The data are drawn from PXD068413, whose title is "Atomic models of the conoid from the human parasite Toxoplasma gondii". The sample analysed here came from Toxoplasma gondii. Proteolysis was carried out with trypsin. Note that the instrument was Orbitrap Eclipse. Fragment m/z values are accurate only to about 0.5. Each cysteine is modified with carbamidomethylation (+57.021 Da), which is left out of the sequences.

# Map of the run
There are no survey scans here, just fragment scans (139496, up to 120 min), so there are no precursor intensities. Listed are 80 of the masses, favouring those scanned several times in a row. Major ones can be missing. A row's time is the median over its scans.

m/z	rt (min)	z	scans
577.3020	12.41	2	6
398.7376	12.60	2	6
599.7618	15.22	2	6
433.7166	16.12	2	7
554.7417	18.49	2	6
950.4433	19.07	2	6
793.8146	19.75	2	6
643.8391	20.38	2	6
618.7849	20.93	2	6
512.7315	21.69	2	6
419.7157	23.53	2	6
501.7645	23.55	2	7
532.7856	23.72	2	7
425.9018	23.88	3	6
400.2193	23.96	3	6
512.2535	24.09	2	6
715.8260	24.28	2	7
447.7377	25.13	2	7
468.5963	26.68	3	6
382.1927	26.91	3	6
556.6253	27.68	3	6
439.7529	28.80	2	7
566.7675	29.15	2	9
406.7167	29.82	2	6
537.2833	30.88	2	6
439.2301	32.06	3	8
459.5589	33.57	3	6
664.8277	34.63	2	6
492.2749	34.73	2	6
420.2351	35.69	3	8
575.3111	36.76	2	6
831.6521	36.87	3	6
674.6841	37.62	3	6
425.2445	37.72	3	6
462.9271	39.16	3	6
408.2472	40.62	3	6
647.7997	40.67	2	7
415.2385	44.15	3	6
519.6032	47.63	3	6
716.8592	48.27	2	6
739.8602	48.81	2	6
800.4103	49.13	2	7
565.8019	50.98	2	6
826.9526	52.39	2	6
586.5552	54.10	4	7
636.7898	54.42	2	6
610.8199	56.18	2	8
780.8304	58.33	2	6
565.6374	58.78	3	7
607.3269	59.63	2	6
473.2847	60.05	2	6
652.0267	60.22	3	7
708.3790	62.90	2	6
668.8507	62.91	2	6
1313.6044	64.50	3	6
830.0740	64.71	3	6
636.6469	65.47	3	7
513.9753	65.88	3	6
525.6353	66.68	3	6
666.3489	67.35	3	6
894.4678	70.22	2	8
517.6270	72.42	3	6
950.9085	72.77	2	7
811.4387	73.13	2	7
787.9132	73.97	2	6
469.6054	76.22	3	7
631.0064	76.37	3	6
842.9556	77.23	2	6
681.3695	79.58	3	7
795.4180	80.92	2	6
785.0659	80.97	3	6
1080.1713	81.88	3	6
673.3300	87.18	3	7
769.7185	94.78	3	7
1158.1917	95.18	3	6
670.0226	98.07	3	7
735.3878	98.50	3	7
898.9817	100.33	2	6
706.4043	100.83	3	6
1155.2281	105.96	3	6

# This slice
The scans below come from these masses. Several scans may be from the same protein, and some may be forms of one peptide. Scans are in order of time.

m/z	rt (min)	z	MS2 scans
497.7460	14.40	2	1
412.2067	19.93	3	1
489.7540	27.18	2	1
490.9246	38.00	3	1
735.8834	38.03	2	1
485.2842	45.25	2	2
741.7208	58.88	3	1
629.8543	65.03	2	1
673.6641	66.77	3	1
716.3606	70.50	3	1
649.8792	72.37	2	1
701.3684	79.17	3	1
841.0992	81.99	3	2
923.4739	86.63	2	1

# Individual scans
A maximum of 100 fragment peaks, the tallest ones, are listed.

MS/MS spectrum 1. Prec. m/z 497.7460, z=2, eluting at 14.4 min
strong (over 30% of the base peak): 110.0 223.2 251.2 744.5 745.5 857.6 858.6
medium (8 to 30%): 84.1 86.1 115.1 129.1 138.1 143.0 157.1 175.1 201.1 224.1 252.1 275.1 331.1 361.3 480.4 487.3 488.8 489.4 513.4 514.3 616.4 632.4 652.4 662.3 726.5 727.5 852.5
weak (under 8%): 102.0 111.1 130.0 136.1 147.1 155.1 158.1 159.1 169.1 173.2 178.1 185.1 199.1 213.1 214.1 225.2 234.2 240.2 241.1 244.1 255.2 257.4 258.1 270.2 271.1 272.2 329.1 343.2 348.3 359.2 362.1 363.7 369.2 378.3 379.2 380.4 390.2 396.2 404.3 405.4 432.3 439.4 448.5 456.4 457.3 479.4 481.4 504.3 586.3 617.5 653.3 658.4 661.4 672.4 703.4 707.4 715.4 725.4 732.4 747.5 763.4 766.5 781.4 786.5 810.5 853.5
Peptide: AAAEYVDQK
How sure: strong
Protein: Uncharacterized protein (TGME49_200330, A0A125YJ55)
Assigned peaks: y_1 147.1, y_2 275.1, y_3 390.2, y_5 652.4, y_6 781.4, y_7 852.5, b_2 143.0, b_3 214.1, b_4 343.2, y_1-H2O 129.1, y_6-H2O 763.4, a_2 115.1, p-H2O(2+) 488.8, immonium Y 136.1, y_5 isotope 653.3, y_7 isotope 853.5

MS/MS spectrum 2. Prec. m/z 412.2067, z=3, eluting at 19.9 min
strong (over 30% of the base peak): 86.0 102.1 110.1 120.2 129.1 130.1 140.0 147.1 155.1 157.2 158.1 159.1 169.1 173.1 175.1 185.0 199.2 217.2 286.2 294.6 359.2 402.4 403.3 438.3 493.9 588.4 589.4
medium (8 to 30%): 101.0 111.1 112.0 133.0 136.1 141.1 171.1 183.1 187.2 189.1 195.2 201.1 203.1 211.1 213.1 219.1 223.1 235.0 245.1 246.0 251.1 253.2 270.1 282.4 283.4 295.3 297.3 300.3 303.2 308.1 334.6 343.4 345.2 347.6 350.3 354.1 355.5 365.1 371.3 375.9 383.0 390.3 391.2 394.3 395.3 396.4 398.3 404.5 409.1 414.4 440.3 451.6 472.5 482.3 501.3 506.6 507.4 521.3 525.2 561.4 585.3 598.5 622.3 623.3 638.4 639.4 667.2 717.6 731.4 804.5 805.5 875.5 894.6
Peptide: ETEASEWVKR
How sure: very strong
Protein: Uncharacterized protein (TGME49_200330, A0A125YJ55)
Assigned peaks: y_1 175.1, y_2 303.2, y_3 402.4, y_4 588.4, y_5 717.6, y_5(2+) 359.2, y_6 804.5, y_7 875.5, y_7(2+) 438.3, y_1-H2O 157.2, b_2-H2O 213.1, a_1 102.1, a_2 203.1, immonium W 159.1

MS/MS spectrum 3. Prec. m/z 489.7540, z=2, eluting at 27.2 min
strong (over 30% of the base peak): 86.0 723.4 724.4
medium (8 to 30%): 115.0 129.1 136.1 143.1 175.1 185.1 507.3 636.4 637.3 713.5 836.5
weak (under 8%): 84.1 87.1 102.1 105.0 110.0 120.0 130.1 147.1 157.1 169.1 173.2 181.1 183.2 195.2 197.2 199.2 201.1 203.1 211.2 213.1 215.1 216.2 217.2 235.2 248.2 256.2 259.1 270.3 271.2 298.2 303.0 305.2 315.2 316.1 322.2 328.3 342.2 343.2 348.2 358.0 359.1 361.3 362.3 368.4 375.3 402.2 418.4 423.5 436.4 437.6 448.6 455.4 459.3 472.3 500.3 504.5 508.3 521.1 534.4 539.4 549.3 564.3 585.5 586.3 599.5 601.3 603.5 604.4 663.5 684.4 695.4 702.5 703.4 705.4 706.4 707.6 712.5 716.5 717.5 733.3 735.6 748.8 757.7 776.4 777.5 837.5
Peptide: AAISEANFR
How sure: very strong
Protein: Uncharacterized protein (TGME49_200330, A0A125YJ55)
Assigned peaks: y_1 175.1, y_2 322.2, y_4 507.3, y_5 636.4, y_6 723.4, y_7 836.5, b_2 143.1, b_3 256.2, b_4 343.2, b_5 472.3, y_1-H2O 157.1, y_2-NH3 305.2, a_2 115.0, immonium L/I 86.0, y_4 isotope 508.3, y_5 isotope 637.3, y_6 isotope 724.4, y_7 isotope 837.5

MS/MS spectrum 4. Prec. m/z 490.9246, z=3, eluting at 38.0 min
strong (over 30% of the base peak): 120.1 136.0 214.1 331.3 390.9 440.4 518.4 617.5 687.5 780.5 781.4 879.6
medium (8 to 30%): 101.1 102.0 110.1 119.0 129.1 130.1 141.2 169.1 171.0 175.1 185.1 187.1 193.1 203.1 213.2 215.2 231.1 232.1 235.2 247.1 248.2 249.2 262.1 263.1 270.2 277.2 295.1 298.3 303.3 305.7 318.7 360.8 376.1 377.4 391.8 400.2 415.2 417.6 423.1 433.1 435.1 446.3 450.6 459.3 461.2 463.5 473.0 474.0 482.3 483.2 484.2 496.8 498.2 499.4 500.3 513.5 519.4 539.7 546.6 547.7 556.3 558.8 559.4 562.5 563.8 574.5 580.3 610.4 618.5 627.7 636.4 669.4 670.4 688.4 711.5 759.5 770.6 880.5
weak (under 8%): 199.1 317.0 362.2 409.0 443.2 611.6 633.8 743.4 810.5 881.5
Peptide: EGEYIVYVTNKR
How sure: very strong
Protein: Uncharacterized protein (TGME49_200330, A0A125YJ55)
Assigned peaks: y_1 175.1, y_2 303.3, y_4 518.4, y_5 617.5, y_6 780.5, y_6(2+) 390.9, y_7 879.6, y_7(2+) 440.4, y_8(2+) 496.8, b_2 187.1, y_10-H2O(2+) 633.8, b_4-H2O 461.2, immonium Y 136.0, y_4 isotope 519.4, y_5 isotope 618.5, y_6 isotope 781.4, y_7 isotope 880.5

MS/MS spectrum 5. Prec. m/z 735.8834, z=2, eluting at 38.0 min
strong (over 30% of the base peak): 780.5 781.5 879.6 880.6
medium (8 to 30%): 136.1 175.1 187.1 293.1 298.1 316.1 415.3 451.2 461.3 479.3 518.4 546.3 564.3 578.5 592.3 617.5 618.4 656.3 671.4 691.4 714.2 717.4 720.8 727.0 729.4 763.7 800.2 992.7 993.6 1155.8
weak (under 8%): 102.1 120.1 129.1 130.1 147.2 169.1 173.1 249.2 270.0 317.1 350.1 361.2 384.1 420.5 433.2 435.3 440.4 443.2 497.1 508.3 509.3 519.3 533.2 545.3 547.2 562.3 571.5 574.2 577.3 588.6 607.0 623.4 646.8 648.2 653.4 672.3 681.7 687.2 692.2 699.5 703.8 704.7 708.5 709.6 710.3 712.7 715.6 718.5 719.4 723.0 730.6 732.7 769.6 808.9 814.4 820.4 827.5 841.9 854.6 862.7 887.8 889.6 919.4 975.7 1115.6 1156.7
The same neutral mass as scan 4, at another charge and at about the same time. The peaks in common include that scan's b_2, y_1, y_4, y_5, y_6 and y_7.
Peptide: EGEYIVYVTNKR
How sure: very strong
Protein: Uncharacterized protein (TGME49_200330, A0A125YJ55)
Assigned peaks: y_1 175.1, y_4 518.4, y_5 617.5, y_6 780.5, y_7 879.6, y_8 992.7, y_9 1155.8, y_9(2+) 578.5, y_11(2+) 671.4, b_2 187.1, b_3 316.1, b_4 479.3, b_5 592.3, b_6 691.4, b_7 854.6, y_8-NH3 975.7, b_2-H2O 169.1, b_3-H2O 298.1, b_4-H2O 461.3, a_1 102.1, a_4 451.2, a_5 564.3, p-H2O(2+) 727.0, immonium Y 136.1, y_4 isotope 519.3, y_6 isotope 781.5, y_7 isotope 880.6, y_8 isotope 993.6, y_9 isotope 1156.7

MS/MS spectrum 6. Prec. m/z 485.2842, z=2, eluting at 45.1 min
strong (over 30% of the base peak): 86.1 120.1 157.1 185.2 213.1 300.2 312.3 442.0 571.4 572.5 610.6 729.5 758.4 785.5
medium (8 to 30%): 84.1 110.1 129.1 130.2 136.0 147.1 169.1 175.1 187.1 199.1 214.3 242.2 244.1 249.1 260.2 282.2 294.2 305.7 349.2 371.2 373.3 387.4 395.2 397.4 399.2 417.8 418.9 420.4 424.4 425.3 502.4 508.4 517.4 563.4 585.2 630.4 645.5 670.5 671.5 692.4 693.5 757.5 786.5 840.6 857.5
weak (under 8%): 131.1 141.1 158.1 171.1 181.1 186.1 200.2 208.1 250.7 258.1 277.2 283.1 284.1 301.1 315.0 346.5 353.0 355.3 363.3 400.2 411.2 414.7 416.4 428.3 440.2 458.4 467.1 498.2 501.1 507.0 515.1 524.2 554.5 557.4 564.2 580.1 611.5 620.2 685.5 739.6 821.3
Peptide: SPDVPTIIK
How sure: very strong
Protein: Uncharacterized protein (TGME49_200330, A0A125YJ55)
Assigned peaks: y_1 147.1, y_2 260.2, y_3 373.3, y_5 571.4, y_6 670.5, y_7 785.5, y_8(2+) 442.0, b_2 185.2, b_3 300.2, b_4 399.2, y_1-H2O 129.1, y_2-H2O 242.2, y_3-H2O 355.3, b_3-H2O 282.2, b_7-H2O 692.4, a_2 157.1, a_4 371.2, immonium L/I 86.1, y_5 isotope 572.5, y_6 isotope 671.5, b_7-H2O isotope 693.5, y_7 isotope 786.5

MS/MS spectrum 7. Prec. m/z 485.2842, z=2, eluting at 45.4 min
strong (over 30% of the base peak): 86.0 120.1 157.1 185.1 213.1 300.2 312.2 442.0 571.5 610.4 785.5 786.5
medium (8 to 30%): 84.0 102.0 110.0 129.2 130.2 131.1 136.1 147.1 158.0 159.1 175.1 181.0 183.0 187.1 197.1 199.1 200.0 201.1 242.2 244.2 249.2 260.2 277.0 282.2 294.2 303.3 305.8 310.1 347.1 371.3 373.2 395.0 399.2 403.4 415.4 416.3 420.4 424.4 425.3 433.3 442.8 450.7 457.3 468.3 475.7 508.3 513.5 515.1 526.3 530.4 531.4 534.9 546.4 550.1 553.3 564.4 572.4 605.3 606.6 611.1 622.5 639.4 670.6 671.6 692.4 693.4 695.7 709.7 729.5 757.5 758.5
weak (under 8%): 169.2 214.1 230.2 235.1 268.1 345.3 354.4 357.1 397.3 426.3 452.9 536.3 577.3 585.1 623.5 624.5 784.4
The same precursor as scan 6 and at about the same time. The peaks in common include scan 6's b_3, b_4, y_1, y_2, y_5, y_6, y_7 and y_8(2+).
Peptide: SPDVPTIIK
How sure: very strong
Protein: Uncharacterized protein (TGME49_200330, A0A125YJ55)
Assigned peaks: y_1 147.1, y_2 260.2, y_5 571.5, y_6 670.6, y_7 785.5, y_8(2+) 442.0, b_2 185.1, b_3 300.2, b_4 399.2, y_1-H2O 129.2, y_2-H2O 242.2, b_3-H2O 282.2, b_7-H2O 692.4, a_2 157.1, immonium L/I 86.0, y_5 isotope 572.4

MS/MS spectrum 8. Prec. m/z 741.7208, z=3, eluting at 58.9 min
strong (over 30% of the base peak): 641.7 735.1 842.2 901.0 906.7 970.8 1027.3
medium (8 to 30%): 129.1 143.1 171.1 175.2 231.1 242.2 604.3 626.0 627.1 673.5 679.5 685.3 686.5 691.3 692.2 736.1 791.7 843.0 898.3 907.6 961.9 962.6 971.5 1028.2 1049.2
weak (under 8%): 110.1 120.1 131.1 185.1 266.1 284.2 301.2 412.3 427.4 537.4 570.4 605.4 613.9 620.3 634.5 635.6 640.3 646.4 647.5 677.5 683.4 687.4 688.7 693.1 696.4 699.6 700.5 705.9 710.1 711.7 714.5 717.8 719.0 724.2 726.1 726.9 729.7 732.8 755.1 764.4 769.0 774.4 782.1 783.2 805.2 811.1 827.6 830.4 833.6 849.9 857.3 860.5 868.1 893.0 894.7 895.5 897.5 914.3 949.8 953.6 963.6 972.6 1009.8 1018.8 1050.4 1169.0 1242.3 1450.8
Peptide: AVLQETLSELREHASQQQR
How sure: very strong
Protein: Uncharacterized protein (TGME49_200330, A0A125YJ55)
Assigned peaks: y_1 175.2, y_5 646.4, y_9(2+) 570.4, y_10(2+) 627.1, y_11(2+) 691.3, y_12(2+) 735.1, y_13(2+) 791.7, y_14(2+) 842.2, y_15(2+) 906.7, y_16(2+) 970.8, y_17(2+) 1027.3, b_2 171.1, b_3 284.2, b_4 412.3, b_9 971.5, b_3-H2O 266.1, a_2 143.1, y_17(3+) or b_12(2+) 685.3, y_16-H2O(2+) or y_16-NH3(2+) 961.9, immonium H 110.1, b_9 isotope 972.6

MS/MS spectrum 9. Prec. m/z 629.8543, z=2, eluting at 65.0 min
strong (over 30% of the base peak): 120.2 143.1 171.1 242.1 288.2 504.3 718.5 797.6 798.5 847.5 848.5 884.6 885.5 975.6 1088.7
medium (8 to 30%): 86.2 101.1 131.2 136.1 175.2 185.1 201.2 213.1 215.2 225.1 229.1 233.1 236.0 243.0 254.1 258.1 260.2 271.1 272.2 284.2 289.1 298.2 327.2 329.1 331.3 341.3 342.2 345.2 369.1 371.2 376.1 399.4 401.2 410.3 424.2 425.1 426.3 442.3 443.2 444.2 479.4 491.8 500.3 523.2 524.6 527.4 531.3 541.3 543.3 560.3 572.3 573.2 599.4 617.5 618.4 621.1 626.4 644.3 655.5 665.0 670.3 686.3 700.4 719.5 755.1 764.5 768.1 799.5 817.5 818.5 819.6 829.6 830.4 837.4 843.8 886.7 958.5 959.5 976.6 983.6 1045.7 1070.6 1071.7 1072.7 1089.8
Against scan 8, the neutral mass is about 964.45 Da lighter. Recurring here: scan 8's b_2, b_3 and y_1.
Peptide: AVLQETLSELR
How sure: very strong
Protein: Uncharacterized protein (TGME49_200330, A0A125YJ55)
Assigned peaks: y_1 175.2, y_2 288.2, y_4 504.3, y_5 617.5, y_6 718.5, y_7 847.5, y_8 975.6, y_9 1088.7, b_2 171.1, b_3 284.2, b_5 541.3, y_5-H2O 599.4, y_6-H2O 700.4, y_8-NH3 958.5, y_9-H2O 1070.6, a_2 143.1, p-H2O(2+) 621.1, immonium L/I 86.2, y_6 isotope 719.5, y_7 isotope 848.5, y_8-NH3 isotope 959.5, y_8 isotope 976.6, y_9-H2O isotope 1071.7, y_9 isotope 1089.8

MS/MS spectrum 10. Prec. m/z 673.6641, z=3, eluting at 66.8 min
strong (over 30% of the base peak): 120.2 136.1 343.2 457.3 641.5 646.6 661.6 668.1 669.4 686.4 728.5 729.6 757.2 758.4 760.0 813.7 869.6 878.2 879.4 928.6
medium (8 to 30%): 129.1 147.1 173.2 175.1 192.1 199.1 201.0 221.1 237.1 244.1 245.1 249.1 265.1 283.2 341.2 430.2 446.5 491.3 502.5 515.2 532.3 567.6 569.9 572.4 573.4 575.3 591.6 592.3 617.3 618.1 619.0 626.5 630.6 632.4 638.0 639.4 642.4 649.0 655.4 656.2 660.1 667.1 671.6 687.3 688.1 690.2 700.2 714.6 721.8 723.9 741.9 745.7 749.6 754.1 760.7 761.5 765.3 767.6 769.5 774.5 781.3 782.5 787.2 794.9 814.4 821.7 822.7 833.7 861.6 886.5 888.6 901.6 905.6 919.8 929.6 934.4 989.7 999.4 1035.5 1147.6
Peptide: YTELLRDLEEANDNPAR
How sure: very strong
Protein: Uncharacterized protein (TGME49_200330, A0A125YJ55)
Assigned peaks: y_1 175.1, y_3 343.2, y_4 457.3, y_5 572.4, y_6 686.4, y_8 886.5, y_13(2+) 757.2, y_14(2+) 813.7, y_15(2+) 878.2, y_16(2+) 928.6, b_2 265.1, b_7(2+) 446.5, b_9(2+) 567.6, y_6-NH3 669.4, immonium Y 136.1, y_6 isotope 687.3

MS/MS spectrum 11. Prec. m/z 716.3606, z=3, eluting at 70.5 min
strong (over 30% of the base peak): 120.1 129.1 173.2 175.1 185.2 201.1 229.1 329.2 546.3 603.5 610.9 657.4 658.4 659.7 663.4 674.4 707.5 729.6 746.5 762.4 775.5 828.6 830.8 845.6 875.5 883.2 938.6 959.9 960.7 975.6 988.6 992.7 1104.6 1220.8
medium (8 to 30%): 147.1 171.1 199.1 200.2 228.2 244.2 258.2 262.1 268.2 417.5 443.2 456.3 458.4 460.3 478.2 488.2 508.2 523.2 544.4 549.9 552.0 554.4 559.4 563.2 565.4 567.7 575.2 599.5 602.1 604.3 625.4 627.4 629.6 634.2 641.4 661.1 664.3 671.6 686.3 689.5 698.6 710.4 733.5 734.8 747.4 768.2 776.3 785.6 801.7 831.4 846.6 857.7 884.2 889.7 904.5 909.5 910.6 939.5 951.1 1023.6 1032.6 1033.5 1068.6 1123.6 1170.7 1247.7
Peptide: DICVSKQEAQLESLELER
How sure: very strong
Protein: Uncharacterized protein (TGME49_200330, A0A125YJ55)
Assigned peaks: y_1 175.1, y_4 546.3, y_6 746.5, y_7 875.5, y_8 988.6, y_14(2+) 830.8, y_16(2+) 959.9, b_2 229.1, b_7 831.4, b_14(2+) 801.7, y_5-H2O 641.4, y_10-NH3 1170.7, b_6-NH3 686.3, a_2 201.1, a_4 460.3, y_6 isotope 747.4

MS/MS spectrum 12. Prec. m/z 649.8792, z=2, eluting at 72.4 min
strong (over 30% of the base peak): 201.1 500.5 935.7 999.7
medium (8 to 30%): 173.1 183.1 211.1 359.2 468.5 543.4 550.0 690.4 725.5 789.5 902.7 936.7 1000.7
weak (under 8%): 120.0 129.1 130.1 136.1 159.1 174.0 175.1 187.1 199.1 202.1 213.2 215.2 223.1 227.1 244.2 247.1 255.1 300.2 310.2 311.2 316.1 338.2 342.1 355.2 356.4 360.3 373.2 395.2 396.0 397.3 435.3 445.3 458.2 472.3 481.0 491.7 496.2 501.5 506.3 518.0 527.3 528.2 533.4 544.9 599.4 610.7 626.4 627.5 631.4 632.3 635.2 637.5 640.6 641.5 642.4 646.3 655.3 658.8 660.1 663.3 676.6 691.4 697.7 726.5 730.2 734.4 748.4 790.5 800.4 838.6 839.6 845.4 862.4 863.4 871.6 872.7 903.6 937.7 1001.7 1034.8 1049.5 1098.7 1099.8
Peptide: SIVPLVM[Oxidation]ALPSR
How sure: very strong
Protein: Uncharacterized protein (TGME49_200330, A0A125YJ55)
Assigned peaks: y_1 175.1, y_3 359.2, y_4 472.3, y_5 543.4, y_6 690.4, y_7 789.5, y_8 902.7, y_9 999.7, y_9(2+) 500.5, y_10 1098.7, y_10(2+) 550.0, b_2 201.1, b_3 300.2, b_4 397.3, y_2-H2O 244.2, b_2-H2O 183.1, a_2 173.1, y_3 isotope 360.3, y_6 isotope 691.4, y_7 isotope 790.5, y_8 isotope 903.6, y_9 isotope 1000.7, y_10 isotope 1099.8

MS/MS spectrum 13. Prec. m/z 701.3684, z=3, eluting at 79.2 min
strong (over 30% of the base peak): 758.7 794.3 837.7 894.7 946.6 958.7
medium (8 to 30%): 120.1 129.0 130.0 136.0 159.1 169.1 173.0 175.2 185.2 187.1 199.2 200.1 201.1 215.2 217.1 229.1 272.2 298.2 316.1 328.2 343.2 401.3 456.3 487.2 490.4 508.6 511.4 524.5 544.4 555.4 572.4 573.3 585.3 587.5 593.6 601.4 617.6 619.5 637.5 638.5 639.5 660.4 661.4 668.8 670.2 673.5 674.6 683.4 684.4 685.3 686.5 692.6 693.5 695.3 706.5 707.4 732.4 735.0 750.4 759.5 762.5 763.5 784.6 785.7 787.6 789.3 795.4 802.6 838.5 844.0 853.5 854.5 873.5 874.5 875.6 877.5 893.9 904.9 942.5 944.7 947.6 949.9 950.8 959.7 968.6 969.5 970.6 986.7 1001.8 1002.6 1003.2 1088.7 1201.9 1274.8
Peptide: VSEISALQCQLAEELRQK
How sure: very strong
Protein: Uncharacterized protein (TGME49_200330, A0A125YJ55)
Assigned peaks: y_4 544.4, y_5 673.5, y_6 802.6, y_7 873.5, y_8 986.7, y_10 1274.8, y_12(2+) 758.7, y_13(2+) 794.3, y_14(2+) 837.7, y_15(2+) 893.9, y_16(2+) 958.7, b_2 187.1, b_3 316.1, y_8-H2O 968.6, b_2-H2O 169.1, b_3-H2O 298.2, a_2 159.1, y_7 isotope 874.5, y_8-H2O isotope 969.5

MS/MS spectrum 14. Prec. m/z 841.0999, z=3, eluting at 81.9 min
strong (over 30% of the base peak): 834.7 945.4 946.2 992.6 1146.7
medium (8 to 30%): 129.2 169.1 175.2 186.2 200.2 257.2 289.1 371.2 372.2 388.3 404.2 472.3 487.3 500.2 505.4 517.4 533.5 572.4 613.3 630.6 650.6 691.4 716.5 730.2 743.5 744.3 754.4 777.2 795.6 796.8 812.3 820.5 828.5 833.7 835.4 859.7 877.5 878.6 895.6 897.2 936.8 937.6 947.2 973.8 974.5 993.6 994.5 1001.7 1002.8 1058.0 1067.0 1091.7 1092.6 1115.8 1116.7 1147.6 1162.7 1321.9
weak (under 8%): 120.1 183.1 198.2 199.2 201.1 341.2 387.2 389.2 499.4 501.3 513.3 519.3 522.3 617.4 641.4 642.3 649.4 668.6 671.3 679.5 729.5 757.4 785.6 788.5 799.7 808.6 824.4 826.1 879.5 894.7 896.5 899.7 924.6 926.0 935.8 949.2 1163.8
Peptide: GQAFLLLNDTQSAAVDGESVTVGTK
How sure: very strong
Protein: Uncharacterized protein (TGME49_200330, A0A125YJ55)
Assigned peaks: y_5 505.4, y_7 691.4, y_8 820.5, y_9 877.5, y_10 992.6, y_11 1091.7, y_12 1162.7, y_13(2+) 617.4, y_19(2+) 946.2, b_2 186.2, b_3 257.2, b_5 517.4, b_6 630.6, b_7 743.5, y_10-H2O 974.5, b_2-NH3 169.1, b_5-H2O 499.4, b_6-NH3 613.3, y_1-H2O or b_3(2+) 129.2, b_4 or y_4 404.2, p-H2O(3+) 835.4, immonium F 120.1, y_10 isotope 993.6, y_11 isotope 1092.6, y_12 isotope 1163.8

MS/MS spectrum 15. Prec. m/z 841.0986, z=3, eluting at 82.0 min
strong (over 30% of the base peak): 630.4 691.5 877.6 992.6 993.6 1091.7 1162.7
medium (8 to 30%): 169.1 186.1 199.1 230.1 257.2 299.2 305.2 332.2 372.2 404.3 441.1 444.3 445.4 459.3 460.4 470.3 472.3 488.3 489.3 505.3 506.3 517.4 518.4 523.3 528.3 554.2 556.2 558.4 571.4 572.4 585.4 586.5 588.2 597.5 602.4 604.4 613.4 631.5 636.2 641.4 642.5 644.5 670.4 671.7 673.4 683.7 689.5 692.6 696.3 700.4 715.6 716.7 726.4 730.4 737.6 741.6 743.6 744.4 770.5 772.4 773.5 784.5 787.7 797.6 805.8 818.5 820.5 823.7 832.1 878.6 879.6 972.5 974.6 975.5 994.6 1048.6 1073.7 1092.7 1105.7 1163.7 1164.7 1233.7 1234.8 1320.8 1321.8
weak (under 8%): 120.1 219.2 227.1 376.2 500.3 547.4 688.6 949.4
Same precursor as scan 14 and at about the same time. Shared peaks include that scan's b_7, y_5, y_7, y_8, y_9, y_10, y_11 and y_12.
Peptide: GQAFLLLNDTQSAAVDGESVTVGTK
How sure: very strong
Protein: Uncharacterized protein (TGME49_200330, A0A125YJ55)
Assigned peaks: y_3 305.2, y_5 505.3, y_6 604.4, y_7 691.5, y_8 820.5, y_9 877.6, y_10 992.6, y_11 1091.7, y_12 1162.7, y_13 1233.7, y_14 1320.8, b_2 186.1, b_3 257.2, b_5 517.4, b_6 630.4, b_7 743.6, b_9 972.5, b_10 1073.7, y_7-H2O 673.4, b_5-NH3 500.3, b_6-NH3 613.4, a_4 376.2, a_7 715.6, y_4 or b_4 404.3, immonium F 120.1, y_5 isotope 506.3, b_5 isotope 518.4, b_6 isotope 631.5, y_9 isotope 878.6, y_10 isotope 993.6, y_11 isotope 1092.7, y_12 isotope 1163.7, y_14 isotope 1321.8

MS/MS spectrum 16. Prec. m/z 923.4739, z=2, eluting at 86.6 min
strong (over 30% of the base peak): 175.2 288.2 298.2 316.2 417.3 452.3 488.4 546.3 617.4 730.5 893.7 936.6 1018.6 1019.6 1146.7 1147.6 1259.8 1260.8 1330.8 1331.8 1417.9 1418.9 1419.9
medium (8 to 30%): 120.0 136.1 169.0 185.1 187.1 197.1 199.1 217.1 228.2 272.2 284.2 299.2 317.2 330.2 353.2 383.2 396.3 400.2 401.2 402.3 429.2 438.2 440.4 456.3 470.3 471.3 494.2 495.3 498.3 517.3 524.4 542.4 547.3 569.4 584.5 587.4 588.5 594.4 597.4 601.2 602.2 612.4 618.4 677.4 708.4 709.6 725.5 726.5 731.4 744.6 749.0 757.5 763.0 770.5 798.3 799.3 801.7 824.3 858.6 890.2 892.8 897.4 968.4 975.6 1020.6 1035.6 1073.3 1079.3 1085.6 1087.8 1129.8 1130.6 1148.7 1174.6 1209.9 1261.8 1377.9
Relative to scan 13, the neutral mass is about 256.15 Da lighter. Shared peaks include that scan's b_2 and b_3. Moved by the same mass: scan 13's y_5 to 417.3 (y_3 here), y_6 to 546.3 (y_4 here), y_7 to 617.4 (y_5 here), y_8 to 730.5 (y_6 here), y_10 to 1018.6 (y_8 here).
Peptide: VSEISALQCQLAEELR
How sure: very strong
Protein: Uncharacterized protein (TGME49_200330, A0A125YJ55)
Assigned peaks: y_1 175.2, y_3 417.3, y_4 546.3, y_5 617.4, y_6 730.5, y_7 858.6, y_8 1018.6, y_9 1146.7, y_10 1259.8, y_11 1330.8, y_12 1417.9, y_12(2+) 709.6, b_2 187.1, b_3 316.2, b_4 429.2, b_6 587.4, y_3-NH3 400.2, b_3-H2O 298.2, b_5-H2O 498.3, b_6-H2O 569.4, a_5 488.4, y_2 or a_3 288.2, y_6 isotope 731.4, y_8 isotope 1019.6, y_9 isotope 1147.6, y_10 isotope 1260.8, y_11 isotope 1331.8, y_12 isotope 1418.9

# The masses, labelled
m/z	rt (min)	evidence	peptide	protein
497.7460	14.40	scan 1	AAAEYVDQK	Uncharacterized protein (A0A125YJ55)
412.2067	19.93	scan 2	ETEASEWVKR	Uncharacterized protein (A0A125YJ55)
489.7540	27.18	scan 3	AAISEANFR	Uncharacterized protein (A0A125YJ55)
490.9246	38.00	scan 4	EGEYIVYVTNKR	Uncharacterized protein (A0A125YJ55)
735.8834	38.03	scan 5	EGEYIVYVTNKR	Uncharacterized protein (A0A125YJ55)
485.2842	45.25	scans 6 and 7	SPDVPTIIK	Uncharacterized protein (A0A125YJ55)
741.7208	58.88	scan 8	AVLQETLSELREHASQQQR	Uncharacterized protein (A0A125YJ55)
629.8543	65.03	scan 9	AVLQETLSELR	Uncharacterized protein (A0A125YJ55)
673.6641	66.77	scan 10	YTELLRDLEEANDNPAR	Uncharacterized protein (A0A125YJ55)
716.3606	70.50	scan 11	DICVSKQEAQLESLELER	Uncharacterized protein (A0A125YJ55)
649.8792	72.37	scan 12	SIVPLVM[Oxidation]ALPSR	Uncharacterized protein (A0A125YJ55)
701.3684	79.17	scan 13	VSEISALQCQLAEELRQK	Uncharacterized protein (A0A125YJ55)
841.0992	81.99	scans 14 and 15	GQAFLLLNDTQSAAVDGESVTVGTK	Uncharacterized protein (A0A125YJ55)
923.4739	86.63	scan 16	VSEISALQCQLAEELR	Uncharacterized protein (A0A125YJ55)

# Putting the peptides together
- Scans 1, 2, 3, 4, 5, 6, 7, 8, 9, 10, 11, 12, 13, 14, 15 and 16: 13 peptides of Uncharacterized protein (TGME49_200330, A0A125YJ55). These scans cover residues 19-62, 114-125, 132-143, 151-159, 187-204, 231-276 and 292-308 of its 589 residues.